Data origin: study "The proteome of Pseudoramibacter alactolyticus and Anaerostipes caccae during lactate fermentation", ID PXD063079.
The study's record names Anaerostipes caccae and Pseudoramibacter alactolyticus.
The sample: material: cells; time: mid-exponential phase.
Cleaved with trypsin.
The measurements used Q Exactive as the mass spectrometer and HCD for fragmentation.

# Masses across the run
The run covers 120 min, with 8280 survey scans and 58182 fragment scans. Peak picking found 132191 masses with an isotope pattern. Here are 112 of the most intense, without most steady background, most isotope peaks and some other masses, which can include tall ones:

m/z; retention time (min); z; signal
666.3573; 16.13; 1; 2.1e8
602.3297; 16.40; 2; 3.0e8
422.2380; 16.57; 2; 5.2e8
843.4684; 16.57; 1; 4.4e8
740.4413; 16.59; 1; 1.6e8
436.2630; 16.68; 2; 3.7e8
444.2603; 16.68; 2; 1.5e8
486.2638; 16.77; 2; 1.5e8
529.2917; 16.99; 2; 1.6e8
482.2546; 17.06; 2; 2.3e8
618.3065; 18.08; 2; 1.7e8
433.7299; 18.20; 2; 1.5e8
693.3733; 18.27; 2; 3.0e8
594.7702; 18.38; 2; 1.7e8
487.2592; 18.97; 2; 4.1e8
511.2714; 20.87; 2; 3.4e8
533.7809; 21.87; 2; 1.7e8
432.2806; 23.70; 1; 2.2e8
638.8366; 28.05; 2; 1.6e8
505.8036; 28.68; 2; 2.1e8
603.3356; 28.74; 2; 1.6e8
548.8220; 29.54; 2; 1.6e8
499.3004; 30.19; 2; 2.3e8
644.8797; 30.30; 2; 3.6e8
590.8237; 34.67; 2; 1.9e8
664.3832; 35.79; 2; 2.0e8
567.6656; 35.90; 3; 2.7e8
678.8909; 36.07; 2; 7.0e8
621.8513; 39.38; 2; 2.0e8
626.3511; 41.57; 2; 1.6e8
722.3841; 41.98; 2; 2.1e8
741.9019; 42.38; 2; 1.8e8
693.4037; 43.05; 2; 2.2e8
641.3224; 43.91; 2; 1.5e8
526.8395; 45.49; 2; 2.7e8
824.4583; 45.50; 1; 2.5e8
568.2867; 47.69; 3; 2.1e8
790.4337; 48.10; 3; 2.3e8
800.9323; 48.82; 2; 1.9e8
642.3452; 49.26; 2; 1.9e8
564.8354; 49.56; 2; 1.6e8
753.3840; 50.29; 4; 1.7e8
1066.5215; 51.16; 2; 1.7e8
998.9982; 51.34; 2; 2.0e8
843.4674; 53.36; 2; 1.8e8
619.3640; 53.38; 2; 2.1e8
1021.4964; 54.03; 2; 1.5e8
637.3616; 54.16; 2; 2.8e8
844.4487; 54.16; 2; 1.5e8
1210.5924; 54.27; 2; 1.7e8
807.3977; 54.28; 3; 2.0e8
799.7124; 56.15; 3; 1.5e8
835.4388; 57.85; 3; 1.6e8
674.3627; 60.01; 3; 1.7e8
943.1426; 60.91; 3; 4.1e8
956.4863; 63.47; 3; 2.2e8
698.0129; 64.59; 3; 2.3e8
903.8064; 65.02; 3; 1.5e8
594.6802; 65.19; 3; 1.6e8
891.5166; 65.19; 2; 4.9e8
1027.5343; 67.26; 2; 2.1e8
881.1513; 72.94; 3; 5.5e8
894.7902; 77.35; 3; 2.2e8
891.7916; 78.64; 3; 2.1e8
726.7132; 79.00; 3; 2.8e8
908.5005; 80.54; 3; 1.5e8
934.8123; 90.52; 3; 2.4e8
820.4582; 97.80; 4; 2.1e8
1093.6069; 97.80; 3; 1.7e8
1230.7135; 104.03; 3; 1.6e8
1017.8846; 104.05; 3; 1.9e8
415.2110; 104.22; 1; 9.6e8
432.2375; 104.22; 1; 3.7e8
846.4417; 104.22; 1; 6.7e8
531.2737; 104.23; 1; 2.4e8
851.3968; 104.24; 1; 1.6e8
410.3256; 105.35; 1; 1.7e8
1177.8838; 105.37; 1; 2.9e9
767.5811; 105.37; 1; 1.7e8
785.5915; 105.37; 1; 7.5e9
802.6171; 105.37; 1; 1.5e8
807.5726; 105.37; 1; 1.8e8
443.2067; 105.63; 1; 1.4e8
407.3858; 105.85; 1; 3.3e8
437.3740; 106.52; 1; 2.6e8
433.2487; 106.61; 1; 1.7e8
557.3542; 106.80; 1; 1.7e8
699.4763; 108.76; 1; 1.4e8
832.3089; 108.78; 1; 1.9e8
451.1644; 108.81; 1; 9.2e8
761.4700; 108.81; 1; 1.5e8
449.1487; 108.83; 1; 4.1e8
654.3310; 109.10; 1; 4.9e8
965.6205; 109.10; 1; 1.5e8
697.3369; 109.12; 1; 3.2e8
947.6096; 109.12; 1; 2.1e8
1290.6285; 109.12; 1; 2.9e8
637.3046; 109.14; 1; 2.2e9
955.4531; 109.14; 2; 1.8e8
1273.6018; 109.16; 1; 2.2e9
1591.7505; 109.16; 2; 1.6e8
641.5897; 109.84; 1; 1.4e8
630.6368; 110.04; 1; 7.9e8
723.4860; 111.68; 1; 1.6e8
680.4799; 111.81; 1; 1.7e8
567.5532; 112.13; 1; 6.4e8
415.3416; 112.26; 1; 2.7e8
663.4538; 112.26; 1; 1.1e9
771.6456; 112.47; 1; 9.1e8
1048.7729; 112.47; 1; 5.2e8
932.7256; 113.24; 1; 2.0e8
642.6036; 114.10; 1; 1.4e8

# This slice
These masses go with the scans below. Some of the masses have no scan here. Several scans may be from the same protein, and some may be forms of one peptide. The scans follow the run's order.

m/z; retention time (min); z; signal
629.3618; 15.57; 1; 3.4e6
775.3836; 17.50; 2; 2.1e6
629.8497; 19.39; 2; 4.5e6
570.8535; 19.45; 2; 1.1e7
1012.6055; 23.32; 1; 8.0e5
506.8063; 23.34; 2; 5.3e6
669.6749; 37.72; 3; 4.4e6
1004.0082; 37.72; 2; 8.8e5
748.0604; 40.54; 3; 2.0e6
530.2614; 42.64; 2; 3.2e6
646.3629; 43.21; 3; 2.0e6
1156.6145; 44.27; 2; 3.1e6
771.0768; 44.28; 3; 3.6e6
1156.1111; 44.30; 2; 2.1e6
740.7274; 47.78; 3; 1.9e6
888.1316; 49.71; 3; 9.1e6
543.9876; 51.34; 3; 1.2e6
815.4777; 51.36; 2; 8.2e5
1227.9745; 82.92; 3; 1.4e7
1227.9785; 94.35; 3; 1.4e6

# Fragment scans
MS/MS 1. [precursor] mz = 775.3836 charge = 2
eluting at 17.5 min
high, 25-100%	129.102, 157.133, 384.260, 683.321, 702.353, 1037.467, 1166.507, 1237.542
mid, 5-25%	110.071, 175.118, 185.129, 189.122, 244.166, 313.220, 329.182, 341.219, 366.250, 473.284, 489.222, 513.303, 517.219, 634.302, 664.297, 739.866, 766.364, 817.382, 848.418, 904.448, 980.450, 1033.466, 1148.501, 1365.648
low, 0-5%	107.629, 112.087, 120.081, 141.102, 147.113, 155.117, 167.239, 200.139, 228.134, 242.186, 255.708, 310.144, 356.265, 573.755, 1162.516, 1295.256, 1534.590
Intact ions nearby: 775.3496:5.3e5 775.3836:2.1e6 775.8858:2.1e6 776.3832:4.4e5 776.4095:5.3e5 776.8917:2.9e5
Best match: AIKAEGYDGGDRGAAV, 99%
Source protein: DUF975 family protein (HMP0721_0136, E6MDQ4)
Marked peaks:
- 1237.542: y13
- 1037.467: y11
- 1166.507: y12
- 702.353: y8
- 683.321: y14++
- 384.260: b4
- 157.133: a2
- 1365.648: y14
- 817.382: y9
- 980.450: y10
- 366.250: b4-H2O
- 513.303: b5
- 473.284: y5
- 329.182: internal-KAE
- 185.129: b2
- 848.418: b8
- 739.866: y15++
- 189.122: y2
- 1148.501: y12-H2O
- 313.220: b3
- 242.186: internal-IK
- 200.139: internal-KA
- 356.265: a4
- 112.087: imm. R-NH3

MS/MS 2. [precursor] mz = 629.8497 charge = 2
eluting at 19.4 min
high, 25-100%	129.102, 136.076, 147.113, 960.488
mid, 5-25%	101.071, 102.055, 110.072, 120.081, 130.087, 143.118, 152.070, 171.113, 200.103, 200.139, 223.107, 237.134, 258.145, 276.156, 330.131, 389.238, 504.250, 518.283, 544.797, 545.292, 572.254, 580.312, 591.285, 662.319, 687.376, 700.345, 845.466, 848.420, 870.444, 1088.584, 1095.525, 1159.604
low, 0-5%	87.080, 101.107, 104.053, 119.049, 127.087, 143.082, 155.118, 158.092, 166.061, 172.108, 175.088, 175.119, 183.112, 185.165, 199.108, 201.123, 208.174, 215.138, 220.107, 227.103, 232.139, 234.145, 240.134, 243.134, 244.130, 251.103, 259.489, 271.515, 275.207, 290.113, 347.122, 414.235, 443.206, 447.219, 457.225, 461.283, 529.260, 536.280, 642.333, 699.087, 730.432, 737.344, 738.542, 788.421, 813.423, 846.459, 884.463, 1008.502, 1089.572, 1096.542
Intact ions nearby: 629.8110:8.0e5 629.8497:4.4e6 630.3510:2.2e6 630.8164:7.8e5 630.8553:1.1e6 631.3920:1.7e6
Best match: VAKDDVIEIEK, 99%
Source protein: Large ribosomal subunit protein bL21 (rplU, E6MF20)
Marked peaks:
- 129.102: y1-H2O
- 960.488: y8
- 147.113: y1
- 544.797: y9++
- 143.118: a2
- 130.087: y1-NH3
- 1088.584: y9
- 276.156: y2
- 845.466: y7
- 258.145: y2-H2O
- 518.283: y4
- 580.312: y10++
- 171.113: b2
- 389.238: y3
- 330.131: internal-DDV
- 870.444: b8
- 102.055: imm. E
- 1159.604: y10
- 536.280: y9-NH3++
- 529.260: b5
- 730.432: y6
- 414.235: b4
- 101.107: imm. K

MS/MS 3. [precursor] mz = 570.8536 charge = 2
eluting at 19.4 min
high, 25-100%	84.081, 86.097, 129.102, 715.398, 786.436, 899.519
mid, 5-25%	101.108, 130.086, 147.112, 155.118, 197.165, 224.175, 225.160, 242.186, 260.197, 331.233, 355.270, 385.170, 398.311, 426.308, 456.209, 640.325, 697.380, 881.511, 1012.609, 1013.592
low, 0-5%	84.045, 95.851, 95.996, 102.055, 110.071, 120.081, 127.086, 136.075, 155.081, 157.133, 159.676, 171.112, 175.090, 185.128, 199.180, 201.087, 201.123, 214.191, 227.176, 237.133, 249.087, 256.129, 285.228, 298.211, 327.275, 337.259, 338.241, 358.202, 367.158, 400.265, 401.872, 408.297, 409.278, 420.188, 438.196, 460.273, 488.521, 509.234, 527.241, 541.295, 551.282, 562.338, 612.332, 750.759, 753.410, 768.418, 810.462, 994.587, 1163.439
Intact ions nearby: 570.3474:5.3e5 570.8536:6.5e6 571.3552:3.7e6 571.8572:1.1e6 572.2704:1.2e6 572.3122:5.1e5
Best match: KLLAPGTEAIK, 99%
Source protein: Fructose-1,6-bisphosphate aldolase, class II (fba, E6MI11)
Marked peaks:
- 129.102: y1-H2O
- 84.081: imm. K-NH3
- 715.398: y7
- 899.519: y9
- 786.436: y8
- 86.097: imm. L/I
- 1012.609: y10
- 456.209: internal-PGTEA
- 147.112: y1
- 426.308: b4
- 101.108: a1
- 242.186: b2
- 881.511: b9
- 130.086: y1-NH3
- 224.175: b2-H2O
- 331.233: y3
- 355.270: b3
- 225.160: b2-NH3
- 398.311: a4
- 260.197: y2
- 385.170: internal-PGTE
- 562.338: parent-NH3++
- 337.259: b3-H2O
- 358.202: y7++
- 214.191: a2
- 994.587: b10
- 768.418: y8-H2O
- 227.176: internal-LL
- 102.055: imm. E
- 338.241: b3-NH3
- 256.129: internal-PGT
- 327.275: a3
- 409.278: b4-NH3
- 157.133: internal-LA-CO
- 127.086: internal-PG-CO
- 460.273: y4
- 298.211: internal-LLA
- 185.128: internal-LA
- 199.180: internal-LL-CO
- 408.297: b4-H2O
- 155.081: internal-PG
- 84.045: imm. E-H2O
- 201.087: internal-EA

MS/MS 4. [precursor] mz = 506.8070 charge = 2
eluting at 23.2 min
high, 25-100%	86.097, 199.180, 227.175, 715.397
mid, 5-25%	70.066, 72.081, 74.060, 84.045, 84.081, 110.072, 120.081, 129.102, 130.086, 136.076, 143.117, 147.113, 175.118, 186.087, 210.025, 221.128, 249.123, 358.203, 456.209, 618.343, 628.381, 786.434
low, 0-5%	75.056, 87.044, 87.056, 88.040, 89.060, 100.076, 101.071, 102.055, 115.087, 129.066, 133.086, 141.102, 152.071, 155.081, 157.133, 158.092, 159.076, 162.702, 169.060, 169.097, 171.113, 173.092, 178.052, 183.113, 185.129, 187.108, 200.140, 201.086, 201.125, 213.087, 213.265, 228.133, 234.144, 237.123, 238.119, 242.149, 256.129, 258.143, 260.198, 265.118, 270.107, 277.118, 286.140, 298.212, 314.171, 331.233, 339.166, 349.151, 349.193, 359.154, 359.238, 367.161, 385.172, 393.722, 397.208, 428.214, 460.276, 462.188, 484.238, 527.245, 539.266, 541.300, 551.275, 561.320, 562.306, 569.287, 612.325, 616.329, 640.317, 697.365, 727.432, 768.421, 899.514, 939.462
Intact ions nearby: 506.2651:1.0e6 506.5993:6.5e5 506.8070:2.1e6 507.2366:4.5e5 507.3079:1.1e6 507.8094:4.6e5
Compared with scan 3, the neutral mass is about 128.09 Da lighter. Shared peaks include that scan's y1, y2, y3, y4, y7, y7++, y8 and y9. Shifted by that mass: that scan's b3 to 227.175 (b2 here), b4 to 298.212 (b3 here).
Best match: LLAPGTEAIK, 99%
Source protein: Fructose-1,6-bisphosphate aldolase, class II (fba, E6MI11)
Marked peaks:
- 86.097: imm. L/I
- 199.180: a2
- 227.175: b2
- 715.397: y7
- 786.434: y8
- 358.203: y7++
- 70.066: imm. P
- 129.102: y1-H2O
- 147.113: y1
- 84.081: imm. K-NH3
- 618.343: y6
- 456.209: internal-PGTEA
- 74.060: imm. T
- 130.086: y1-NH3
- 84.045: imm. E-H2O
- 385.172: internal-PGTE
- 298.212: b3
- 159.076: internal-GT
- 141.102: internal-AP-CO
- 102.055: imm. E
- 155.081: internal-PG
- 768.421: y8-H2O
- 201.086: internal-EA
- 169.097: internal-AP
- 256.129: internal-PGT
- 899.514: y9
- 349.193: y7-H2O++
- 561.320: y5
- 331.233: y3
- 359.154: internal-GTEA
- 314.171: internal-EAI
- 173.092: internal-EA-CO
- 460.276: y4
- 260.198: y2
- 393.722: y8++
- 238.119: internal-PGT-H2O
- 185.129: internal-LA
- 157.133: internal-LA-CO

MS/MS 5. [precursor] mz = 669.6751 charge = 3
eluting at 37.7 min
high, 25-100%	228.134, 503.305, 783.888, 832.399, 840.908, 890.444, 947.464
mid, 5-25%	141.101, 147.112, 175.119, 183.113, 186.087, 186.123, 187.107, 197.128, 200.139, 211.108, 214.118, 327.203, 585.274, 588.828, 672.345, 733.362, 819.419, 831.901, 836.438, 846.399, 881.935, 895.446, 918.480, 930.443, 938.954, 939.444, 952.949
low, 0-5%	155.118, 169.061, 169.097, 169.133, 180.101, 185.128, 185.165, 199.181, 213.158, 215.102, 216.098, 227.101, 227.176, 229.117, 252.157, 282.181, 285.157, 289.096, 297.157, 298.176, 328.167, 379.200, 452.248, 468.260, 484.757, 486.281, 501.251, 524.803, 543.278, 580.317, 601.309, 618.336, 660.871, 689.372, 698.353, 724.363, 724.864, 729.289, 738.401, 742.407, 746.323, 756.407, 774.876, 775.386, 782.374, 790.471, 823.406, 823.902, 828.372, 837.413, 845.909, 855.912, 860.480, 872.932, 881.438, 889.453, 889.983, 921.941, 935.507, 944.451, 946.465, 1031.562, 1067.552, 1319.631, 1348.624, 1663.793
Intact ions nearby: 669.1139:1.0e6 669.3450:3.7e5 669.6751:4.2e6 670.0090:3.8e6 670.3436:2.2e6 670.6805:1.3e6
Best match: INVNTEC(+57.02)QLVFADATRR, 99%
Source protein: Fructose-1,6-bisphosphate aldolase, class II (fba, E6MI11)
Marked peaks:
- 840.908: y14++
- 890.444: y15++
- 228.134: b2
- 783.888: y13++
- 947.464: y16++
- 832.399: y14-NH3++
- 503.305: y4
- 733.362: y12++
- 938.954: y16-NH3++
- 175.119: y1
- 819.419: y7-NH3
- 881.935: y15-NH3++
- 211.108: b2-NH3
- 831.901: y14-H2O++
- 186.123: internal-NV-CO
- 200.139: a2
- 214.118: internal-NV
- 918.480: y8-NH3
- 672.345: y6-NH3
- 836.438: y7
- 327.203: b3
- 588.828: y10++
- 1031.562: y9-NH3
- 775.386: y13-NH3++
- 881.438: y15-H2O++
- 724.864: y12-H2O++ 13C
- 724.363: y12-H2O++
- 580.317: y10-NH3++
- 468.260: y8++
- 216.098: internal-NT
- 501.251: internal-C(+57.02)QLV
- 524.803: y9++
- 289.096: internal-C(+57.02)Q
- 618.336: y5
- 486.281: y4-NH3
- 935.507: y8
- 185.165: internal-LV-CO
- 689.372: y6
- 601.309: y5-NH3
- 213.158: internal-LV
- 1663.793: y14-NH3
- 252.157: y4++
- 774.876: y13-H2O++

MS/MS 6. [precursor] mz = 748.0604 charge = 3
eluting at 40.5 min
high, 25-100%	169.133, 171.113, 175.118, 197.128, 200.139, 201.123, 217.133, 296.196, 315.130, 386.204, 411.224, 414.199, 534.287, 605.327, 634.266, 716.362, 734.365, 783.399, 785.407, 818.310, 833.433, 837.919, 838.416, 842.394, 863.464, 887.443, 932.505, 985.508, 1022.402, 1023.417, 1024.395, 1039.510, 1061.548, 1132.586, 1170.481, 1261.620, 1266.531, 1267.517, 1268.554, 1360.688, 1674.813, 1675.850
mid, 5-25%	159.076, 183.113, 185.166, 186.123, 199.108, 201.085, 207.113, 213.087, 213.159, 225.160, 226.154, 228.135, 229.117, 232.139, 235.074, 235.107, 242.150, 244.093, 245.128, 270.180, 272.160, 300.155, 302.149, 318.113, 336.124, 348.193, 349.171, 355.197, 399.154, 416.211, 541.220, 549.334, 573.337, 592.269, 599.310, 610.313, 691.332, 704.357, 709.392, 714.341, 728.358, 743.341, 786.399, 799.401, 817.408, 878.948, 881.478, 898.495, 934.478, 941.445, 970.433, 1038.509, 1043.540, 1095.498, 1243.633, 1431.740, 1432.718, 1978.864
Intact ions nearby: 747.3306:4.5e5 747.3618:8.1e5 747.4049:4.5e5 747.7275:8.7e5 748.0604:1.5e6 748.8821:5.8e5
Best match: IGTPVVN(+0.98)GAAVEAEVVEAGKSDK selected as M+1, 90%
Source protein: Large ribosomal subunit protein bL21 (rplU, E6MF20)
Marked peaks:
- 833.433: y8
- 734.365: y7
- 1261.620: y12
- 605.327: y6
- 838.416: y17++ 13C
- 887.443: y18++
- 171.113: b2
- 932.505: y9
- 837.919: y17++
- 1132.586: y11
- 296.196: internal-PVV
- 1061.548: y10
- 1360.688: y13
- 534.287: y5
- 716.362: y14++
- 411.224: internal-PVVN(+0.98)
- 315.130: internal-N(+0.98)GAA
- 1674.813: y17
- 863.464: b10-H2O
- 985.508: y20++
- 386.204: internal-EAGK
- 1039.510: b22-NH3++
- 272.160: b3
- 244.093: internal-N(+0.98)GA
- 300.155: internal-AVE
- 878.948: y18-NH3++
- 1243.633: y12-H2O
- 1431.740: y14
- 355.197: internal-GTPV
- 1043.540: y10-H2O
- 242.150: internal-AAV
- 881.478: b10
- 549.334: b6-H2O
- 349.171: y3

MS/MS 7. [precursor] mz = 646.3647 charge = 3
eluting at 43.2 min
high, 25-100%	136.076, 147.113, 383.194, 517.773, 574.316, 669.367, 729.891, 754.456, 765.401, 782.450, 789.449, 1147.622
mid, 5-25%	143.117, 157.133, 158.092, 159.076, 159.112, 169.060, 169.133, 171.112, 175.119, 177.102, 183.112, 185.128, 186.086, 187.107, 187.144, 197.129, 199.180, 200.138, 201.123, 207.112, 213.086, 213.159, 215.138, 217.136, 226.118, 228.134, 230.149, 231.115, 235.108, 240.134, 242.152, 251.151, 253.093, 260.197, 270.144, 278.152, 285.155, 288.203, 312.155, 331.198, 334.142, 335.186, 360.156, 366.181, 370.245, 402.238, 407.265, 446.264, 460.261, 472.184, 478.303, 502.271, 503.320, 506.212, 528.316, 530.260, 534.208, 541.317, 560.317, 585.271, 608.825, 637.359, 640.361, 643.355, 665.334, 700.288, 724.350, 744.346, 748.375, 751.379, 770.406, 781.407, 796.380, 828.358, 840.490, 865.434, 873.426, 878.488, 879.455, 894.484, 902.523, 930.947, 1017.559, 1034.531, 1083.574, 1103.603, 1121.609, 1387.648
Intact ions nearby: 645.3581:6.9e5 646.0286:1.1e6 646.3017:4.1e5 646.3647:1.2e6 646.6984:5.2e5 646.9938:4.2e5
Best match: IRDGVQLHDIPVDAFLK selected as M+1, 99%
Source protein: Threonine--tRNA ligase (thrS, E6MF03)
Marked peaks:
- 517.773: b9++
- 782.450: b7
- 789.449: y7
- 574.316: b10++
- 147.113: y1
- 765.401: b14++
- 669.367: b6
- 729.891: b13++
- 754.456: a7
- 383.194: internal-PVDA
- 1147.622: b10
- 1034.531: b9
- 312.155: internal-PVD
- 285.155: internal-GVQ
- 1017.559: y9
- 260.197: y2
- 460.261: b8++
- 478.303: y4
- 541.317: b5
- 407.265: y3
- 902.523: y8
- 530.260: internal-PVDAF
- 640.361: parent-NH3+++
- 334.142: internal-DAF
- 335.186: b6++

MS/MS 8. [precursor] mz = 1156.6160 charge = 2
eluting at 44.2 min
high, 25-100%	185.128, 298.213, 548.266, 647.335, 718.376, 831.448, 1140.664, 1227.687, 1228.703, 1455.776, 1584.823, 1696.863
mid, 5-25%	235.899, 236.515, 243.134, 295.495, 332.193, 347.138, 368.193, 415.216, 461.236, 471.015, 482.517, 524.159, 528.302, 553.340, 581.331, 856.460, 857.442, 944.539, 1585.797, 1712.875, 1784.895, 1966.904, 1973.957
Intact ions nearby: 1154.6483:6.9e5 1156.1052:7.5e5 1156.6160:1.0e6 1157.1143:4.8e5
Best match: AILETAQENNSPVILAVSEGAGK selected as M+1, 99%
Source protein: Fructose-1,6-bisphosphate aldolase, class II (fba, E6MI11)
Marked peaks:
- 548.266: y6
- 1140.664: y12
- 831.448: y9
- 718.376: y8
- 647.335: y7
- 1455.776: y15
- 1584.823: y16
- 185.128: b2
- 1227.687: y13
- 298.213: b3
- 1712.875: y17
- 332.193: y4
- 944.539: y10
- 528.302: b5
- 581.331: b6-H2O
- 461.236: y5
- 243.134: internal-LE
- 415.216: internal-LETA

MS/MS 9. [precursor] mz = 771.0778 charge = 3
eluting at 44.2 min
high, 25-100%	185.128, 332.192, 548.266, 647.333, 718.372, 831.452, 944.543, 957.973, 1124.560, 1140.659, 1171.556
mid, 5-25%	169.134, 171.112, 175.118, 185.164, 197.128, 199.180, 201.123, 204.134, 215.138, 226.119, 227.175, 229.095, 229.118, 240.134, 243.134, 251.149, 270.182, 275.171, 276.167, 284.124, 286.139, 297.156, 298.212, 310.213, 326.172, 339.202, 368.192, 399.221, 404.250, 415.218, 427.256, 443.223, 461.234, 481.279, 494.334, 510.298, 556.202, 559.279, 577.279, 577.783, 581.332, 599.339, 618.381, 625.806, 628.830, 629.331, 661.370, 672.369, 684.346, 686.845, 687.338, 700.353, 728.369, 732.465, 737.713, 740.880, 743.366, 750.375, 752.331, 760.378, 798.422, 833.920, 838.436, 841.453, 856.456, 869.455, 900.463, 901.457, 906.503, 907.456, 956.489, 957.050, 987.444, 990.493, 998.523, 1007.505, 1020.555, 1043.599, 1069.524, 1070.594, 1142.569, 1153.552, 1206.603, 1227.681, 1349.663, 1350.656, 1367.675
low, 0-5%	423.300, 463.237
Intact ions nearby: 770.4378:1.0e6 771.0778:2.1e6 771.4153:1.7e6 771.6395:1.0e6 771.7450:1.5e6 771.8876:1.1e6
Best match: AILETAQENNSPVILAVSEGAGK, 99%
Source protein: Fructose-1,6-bisphosphate aldolase, class II (fba, E6MI11)
Marked peaks:
- 718.372: y8
- 831.452: y9
- 548.266: y6
- 1140.659: y12
- 647.333: y7
- 944.543: y10
- 185.128: b2
- 332.192: y4
- 1171.556: b11
- 197.128: internal-PV
- 169.134: internal-PV-CO
- 298.212: b3
- 1153.552: b11-H2O
- 461.234: y5
- 204.134: y2
- 1007.505: y20++
- 427.256: b4
- 310.213: internal-PVI
- 215.138: internal-LE-CO
- 1367.675: b13
- 599.339: b6
- 171.112: internal-AV
- 243.134: internal-LE
- 1043.599: y11
- 275.171: y3
- 1350.656: b13-NH3
- 1227.681: y13
- 199.180: internal-IL-CO
- 415.218: internal-LETA
- 227.175: internal-IL
- 494.334: internal-PVILA
- 1349.663: b13-H2O
- 581.332: b6-H2O
- 838.436: b8-H2O
- 443.223: y5-H2O

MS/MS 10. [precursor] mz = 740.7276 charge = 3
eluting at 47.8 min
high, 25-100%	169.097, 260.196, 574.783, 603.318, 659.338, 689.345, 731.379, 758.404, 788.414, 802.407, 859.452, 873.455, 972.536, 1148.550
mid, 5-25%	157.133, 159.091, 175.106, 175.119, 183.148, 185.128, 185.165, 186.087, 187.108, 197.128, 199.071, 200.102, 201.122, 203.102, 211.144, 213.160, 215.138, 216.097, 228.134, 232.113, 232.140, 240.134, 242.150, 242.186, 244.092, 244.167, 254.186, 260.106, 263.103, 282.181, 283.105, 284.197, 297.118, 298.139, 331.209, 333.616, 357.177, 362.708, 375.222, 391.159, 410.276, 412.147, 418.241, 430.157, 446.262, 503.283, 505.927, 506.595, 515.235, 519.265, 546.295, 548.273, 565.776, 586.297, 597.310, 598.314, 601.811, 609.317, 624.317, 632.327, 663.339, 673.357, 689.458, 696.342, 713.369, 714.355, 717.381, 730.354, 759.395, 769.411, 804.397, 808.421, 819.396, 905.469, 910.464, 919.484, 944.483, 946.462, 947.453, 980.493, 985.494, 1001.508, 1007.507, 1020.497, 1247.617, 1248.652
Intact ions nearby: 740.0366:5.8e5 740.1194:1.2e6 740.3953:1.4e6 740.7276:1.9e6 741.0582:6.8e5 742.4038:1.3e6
Best match: TTNDKVVFDQVLAVGEGADLK selected as M+1, 99%
Source protein: Large ribosomal subunit protein bL21 (rplU, E6MF20)
Marked peaks:
- 689.345: y7
- 859.452: y9
- 788.414: y8
- 731.379: y14++
- 972.536: y10
- 1148.550: b10
- 659.338: b6
- 758.404: b7
- 574.783: b10++
- 260.196: y2
- 244.092: internal-DQ
- 503.283: y5
- 905.469: b8
- 632.327: y6
- 185.128: internal-LA
- 203.102: b2
- 624.317: b11++
- 1247.617: b11
- 1020.497: b9
- 391.159: internal-FDQ
- 157.133: internal-LA-CO
- 228.134: internal-QV
- 242.186: y2-H2O
- 980.493: b19++
- 185.165: internal-VL-CO
- 375.222: y3
- 446.262: y4
- 213.160: internal-VL
- 263.103: internal-FD
- 175.106: a2
- 357.177: internal-AVGE
- 284.197: internal-VLA
- 565.776: b10-H2O++
- 216.097: internal-TN

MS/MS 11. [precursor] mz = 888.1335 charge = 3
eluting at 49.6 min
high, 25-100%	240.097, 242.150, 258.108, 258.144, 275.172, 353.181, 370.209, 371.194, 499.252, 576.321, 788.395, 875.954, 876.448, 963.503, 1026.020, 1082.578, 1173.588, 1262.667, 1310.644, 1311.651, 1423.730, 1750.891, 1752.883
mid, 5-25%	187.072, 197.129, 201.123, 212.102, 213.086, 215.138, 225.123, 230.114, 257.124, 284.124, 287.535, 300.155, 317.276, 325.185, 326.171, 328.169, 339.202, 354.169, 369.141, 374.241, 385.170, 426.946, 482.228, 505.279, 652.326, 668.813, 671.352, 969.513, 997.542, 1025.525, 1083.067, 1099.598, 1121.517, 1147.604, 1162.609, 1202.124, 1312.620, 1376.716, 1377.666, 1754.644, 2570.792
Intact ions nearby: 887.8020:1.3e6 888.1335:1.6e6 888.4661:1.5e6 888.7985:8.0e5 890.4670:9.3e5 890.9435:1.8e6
Best match: IQQEIGELPMVLHGGTGIPDAMVQK selected as M+1, 99%
Source protein: Fructose-1,6-bisphosphate aldolase, class II (fba, E6MI11)
Marked peaks:
- 788.395: y7
- 242.150: b2
- 1173.588: y12
- 876.448: y17++ 13C
- 1311.651: y13 13C
- 1310.644: y13
- 1026.020: y20++ 13C
- 499.252: b4
- 258.144: y2-NH3
- 258.108: internal-QE
- 875.954: y17++
- 1423.730: y14
- 370.209: b3
- 353.181: b3-NH3
- 576.321: y5
- 371.194: internal-QEI
- 275.172: y2
- 240.097: internal-QE-H2O
- 1750.891: y17
- 225.123: b2-NH3
- 374.241: y3
- 1202.124: y23-NH3++
- 284.124: internal-PDA
- 300.155: internal-EIG
- 1025.525: y20++
- 482.228: b4-NH3
- 326.171: internal-IPD
- 230.114: internal-QE-CO
- 328.169: internal-PMV
- 213.086: internal-PD
- 652.326: b6-NH3
- 505.279: y4
- 187.072: internal-GE
- 257.124: internal-QQ

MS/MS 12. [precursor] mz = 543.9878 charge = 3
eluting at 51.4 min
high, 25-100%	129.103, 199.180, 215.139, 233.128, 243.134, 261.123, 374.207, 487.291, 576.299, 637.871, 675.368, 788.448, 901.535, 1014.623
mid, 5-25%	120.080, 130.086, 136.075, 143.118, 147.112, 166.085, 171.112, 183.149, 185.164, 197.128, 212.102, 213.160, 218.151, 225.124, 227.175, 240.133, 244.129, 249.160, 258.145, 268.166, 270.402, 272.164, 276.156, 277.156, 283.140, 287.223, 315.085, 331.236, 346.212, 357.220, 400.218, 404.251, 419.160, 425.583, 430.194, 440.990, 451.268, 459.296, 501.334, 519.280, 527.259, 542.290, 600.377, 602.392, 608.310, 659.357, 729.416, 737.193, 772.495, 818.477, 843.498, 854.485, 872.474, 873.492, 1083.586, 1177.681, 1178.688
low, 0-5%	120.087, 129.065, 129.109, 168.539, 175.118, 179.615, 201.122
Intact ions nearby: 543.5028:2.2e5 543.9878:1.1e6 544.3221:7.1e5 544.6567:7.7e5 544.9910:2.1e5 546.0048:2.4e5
Best match: ELLPYILIVGDKEK, 99%
Source protein: Threonine--tRNA ligase (thrS, E6MF03)
Marked peaks:
- 261.123: internal-PY
- 374.207: internal-LPY
- 215.139: a2
- 675.368: y6
- 901.535: y8
- 576.299: y5
- 233.128: internal-PY-CO
- 788.448: y7
- 487.291: internal-LLPY
- 1014.623: y9
- 243.134: b2
- 637.871: y11++
- 199.180: internal-LL-CO
- 129.103: y1-H2O
- 600.377: internal-PYILI
- 1178.688: y10 13C
- 1177.681: y10
- 136.075: imm. Y
- 404.251: y3
- 227.175: internal-LL
- 400.218: internal-VGDK
- 276.156: y2
- 277.156: internal-YI
- 147.112: y1
- 519.280: y4
- 430.194: internal-GDKE
- 729.416: b6
- 258.145: y2-H2O
- 225.124: b2-H2O
- 249.160: internal-YI-CO
- 185.164: internal-IV-CO
- 130.086: y1-NH3
- 425.583: y11+++
- 451.268: y8++
- 244.129: internal-DK
- 213.160: internal-IV

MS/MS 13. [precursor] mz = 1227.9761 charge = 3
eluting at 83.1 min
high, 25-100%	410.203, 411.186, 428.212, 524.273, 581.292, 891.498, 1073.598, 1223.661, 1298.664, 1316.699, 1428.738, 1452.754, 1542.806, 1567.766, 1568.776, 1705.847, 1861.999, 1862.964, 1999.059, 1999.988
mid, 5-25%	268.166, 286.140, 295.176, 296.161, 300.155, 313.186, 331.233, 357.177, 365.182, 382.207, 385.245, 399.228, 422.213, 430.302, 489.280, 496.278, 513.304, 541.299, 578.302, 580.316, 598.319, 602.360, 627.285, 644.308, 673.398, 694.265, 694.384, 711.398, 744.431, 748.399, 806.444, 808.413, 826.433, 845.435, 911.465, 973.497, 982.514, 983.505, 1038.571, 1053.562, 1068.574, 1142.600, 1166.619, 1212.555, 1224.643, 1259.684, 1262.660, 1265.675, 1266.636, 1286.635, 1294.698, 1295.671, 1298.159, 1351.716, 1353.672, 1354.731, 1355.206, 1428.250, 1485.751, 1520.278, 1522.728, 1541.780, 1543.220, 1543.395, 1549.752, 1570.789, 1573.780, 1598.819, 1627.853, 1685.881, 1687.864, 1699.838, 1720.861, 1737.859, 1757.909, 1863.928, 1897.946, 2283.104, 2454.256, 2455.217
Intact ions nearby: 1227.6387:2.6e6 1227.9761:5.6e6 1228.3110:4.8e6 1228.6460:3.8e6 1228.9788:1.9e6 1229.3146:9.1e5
Best match: QIADLGIDFLAAGIGNIHGVYPEGWPGLNFDVLAK selected as M+1, 55%; QIADLGIDFLAAGIGN(+0.98)IHGVYPEGWPGLNFDVLAK, 20%
The extra dalton could be deamidation or an isotope peak.
Source protein: Fructose-1,6-bisphosphate aldolase, class II (fba, E6MI11), if the peptide is right
Marked peaks for the first candidate:
- 1073.598: y10
- 1542.806: y14
- 411.186: b4-NH3
- 1705.847: y15
- 1568.776: b30++
- 581.292: b6-NH3
- 1316.699: y12
- 410.203: b4-H2O
- 1428.738: y13-NH3
- 1298.664: y12-H2O
- 428.212: b4
- 524.273: b5-NH3
- 644.308: internal-PGLNFD
- 357.177: internal-ADLG
- 331.233: y3
- 1570.789: y30++
- 694.384: b7-NH3
- 430.302: y4
- 1262.660: y24++
- 598.319: b6
- 541.299: b5
- 806.444: y7
- 1354.731: y26++
- 1485.751: y28++
- 1428.250: y27++
- 973.497: b9
- 808.413: b8-H2O
- 313.186: b3
- 382.207: internal-PGLN
- 1687.864: y15-H2O
- 1298.159: y25++
- 1259.684: y11
- 296.161: b3-NH3
- 826.433: b8
- 286.140: internal-DLG
- 300.155: internal-IAD
- 711.398: b7
- 1068.574: b10-H2O
- 580.316: b6-H2O
- 1295.671: b25-H2O++
- 513.304: a5
- 295.176: b3-H2O
- 422.213: internal-GNIH
- 268.166: internal-PGL

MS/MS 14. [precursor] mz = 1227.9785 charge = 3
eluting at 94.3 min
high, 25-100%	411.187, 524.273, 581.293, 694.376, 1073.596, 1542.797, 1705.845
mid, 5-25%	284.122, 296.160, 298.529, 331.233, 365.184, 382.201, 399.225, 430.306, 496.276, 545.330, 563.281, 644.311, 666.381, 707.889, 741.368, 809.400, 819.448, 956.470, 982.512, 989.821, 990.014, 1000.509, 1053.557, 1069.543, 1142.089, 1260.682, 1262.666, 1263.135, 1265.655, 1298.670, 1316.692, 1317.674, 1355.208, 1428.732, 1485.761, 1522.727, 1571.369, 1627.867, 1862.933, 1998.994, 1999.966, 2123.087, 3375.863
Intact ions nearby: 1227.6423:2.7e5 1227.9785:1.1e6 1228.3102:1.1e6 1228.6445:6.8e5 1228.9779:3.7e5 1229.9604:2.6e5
Best match: QIADLGIDFLAAGIGNIHGVYPEGWPGLNFDVLAK selected as M+1, 50%; QIADLGIDFLAAGIGN(+0.98)IHGVYPEGWPGLNFDVLAK, 30%; Q(+0.98)IADLGIDFLAAGIGNIHGVYPEGWPGLNFDVLAK, 10%
The extra dalton could be deamidation or an isotope peak.
Source protein: Fructose-1,6-bisphosphate aldolase, class II (fba, E6MI11)
Marked peaks for the first candidate:
- 581.293: b6-NH3
- 411.187: b4-NH3
- 1073.596: y10
- 1542.797: y14
- 524.273: b5-NH3
- 694.376: b7-NH3
- 1705.845: y15
- 809.400: b8-NH3
- 1298.670: y12-H2O
- 1316.692: y12
- 956.470: b9-NH3
- 1069.543: b10-NH3
- 331.233: y3
- 1262.666: y24++
- 296.160: b3-NH3
- 1428.732: y13-NH3
- 1998.994: y18
- 1485.761: y28++
- 430.306: y4
- 1142.089: y21++
- 399.225: internal-DLGI
- 284.122: internal-PEG
- 545.330: y5

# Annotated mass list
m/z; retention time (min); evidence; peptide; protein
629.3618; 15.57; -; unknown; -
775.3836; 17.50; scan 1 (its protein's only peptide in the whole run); AIKAEGYDGGDRGAAV; DUF975 family protein (E6MDQ4) (rests on one peptide)
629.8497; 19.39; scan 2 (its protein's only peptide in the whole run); VAKDDVIEIEK; rplU (rests on one peptide)
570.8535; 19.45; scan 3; KLLAPGTEAIK; fba
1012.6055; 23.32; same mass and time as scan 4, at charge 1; LLAPGTEAIK; fba
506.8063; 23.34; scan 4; LLAPGTEAIK; fba
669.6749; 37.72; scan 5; INVNTEC(+57.02)QLVFADATRR; fba
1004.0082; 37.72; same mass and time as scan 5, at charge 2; INVNTEC(+57.02)QLVFADATRR; fba
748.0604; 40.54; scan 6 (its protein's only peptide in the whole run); IGTPVVN(+0.98)GAAVEAEVVEAGKSDK selected as M+1; rplU (rests on one peptide)
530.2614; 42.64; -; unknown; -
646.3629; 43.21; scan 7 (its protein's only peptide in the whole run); IRDGVQLHDIPVDAFLK selected as M+1; thrS (rests on one peptide)
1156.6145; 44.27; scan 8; AILETAQENNSPVILAVSEGAGK selected as M+1; fba
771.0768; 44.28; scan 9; AILETAQENNSPVILAVSEGAGK; fba
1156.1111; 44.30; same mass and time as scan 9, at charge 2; AILETAQENNSPVILAVSEGAGK; fba
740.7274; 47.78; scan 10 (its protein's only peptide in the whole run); TTNDKVVFDQVLAVGEGADLK selected as M+1; rplU (rests on one peptide)
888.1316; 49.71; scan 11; IQQEIGELPMVLHGGTGIPDAMVQK selected as M+1; fba
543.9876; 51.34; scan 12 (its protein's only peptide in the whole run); ELLPYILIVGDKEK; thrS (rests on one peptide)
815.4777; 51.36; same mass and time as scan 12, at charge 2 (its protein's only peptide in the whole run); ELLPYILIVGDKEK; thrS (rests on one peptide)
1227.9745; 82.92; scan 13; QIADLGIDFLAAGIGNIHGVYPEGWPGLNFDVLAK selected as M+1 (uncertain); fba, if the peptide is right
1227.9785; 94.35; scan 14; QIADLGIDFLAAGIGNIHGVYPEGWPGLNFDVLAK selected as M+1 (uncertain); fba

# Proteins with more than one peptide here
- Scans 2, 6 and 10: 3 peptides of Large ribosomal subunit protein bL21 (rplU, E6MF20). These scans cover residues 14-24 and 29-72 of its 104 residues.
- Scans 3, 4, 5, 8, 9, 11 and 14: 6 peptides of Fructose-1,6-bisphosphate aldolase, class II (fba, E6MI11). These scans cover residues 37-59, 165-224, 233-249 and 266-276 of its 292 residues. Scan 13 may belong here too.
- Scans 7 and 12: 2 peptides of Threonine--tRNA ligase (thrS, E6MF03). These scans cover residues 588-601 and 610-626 of its 644 residues.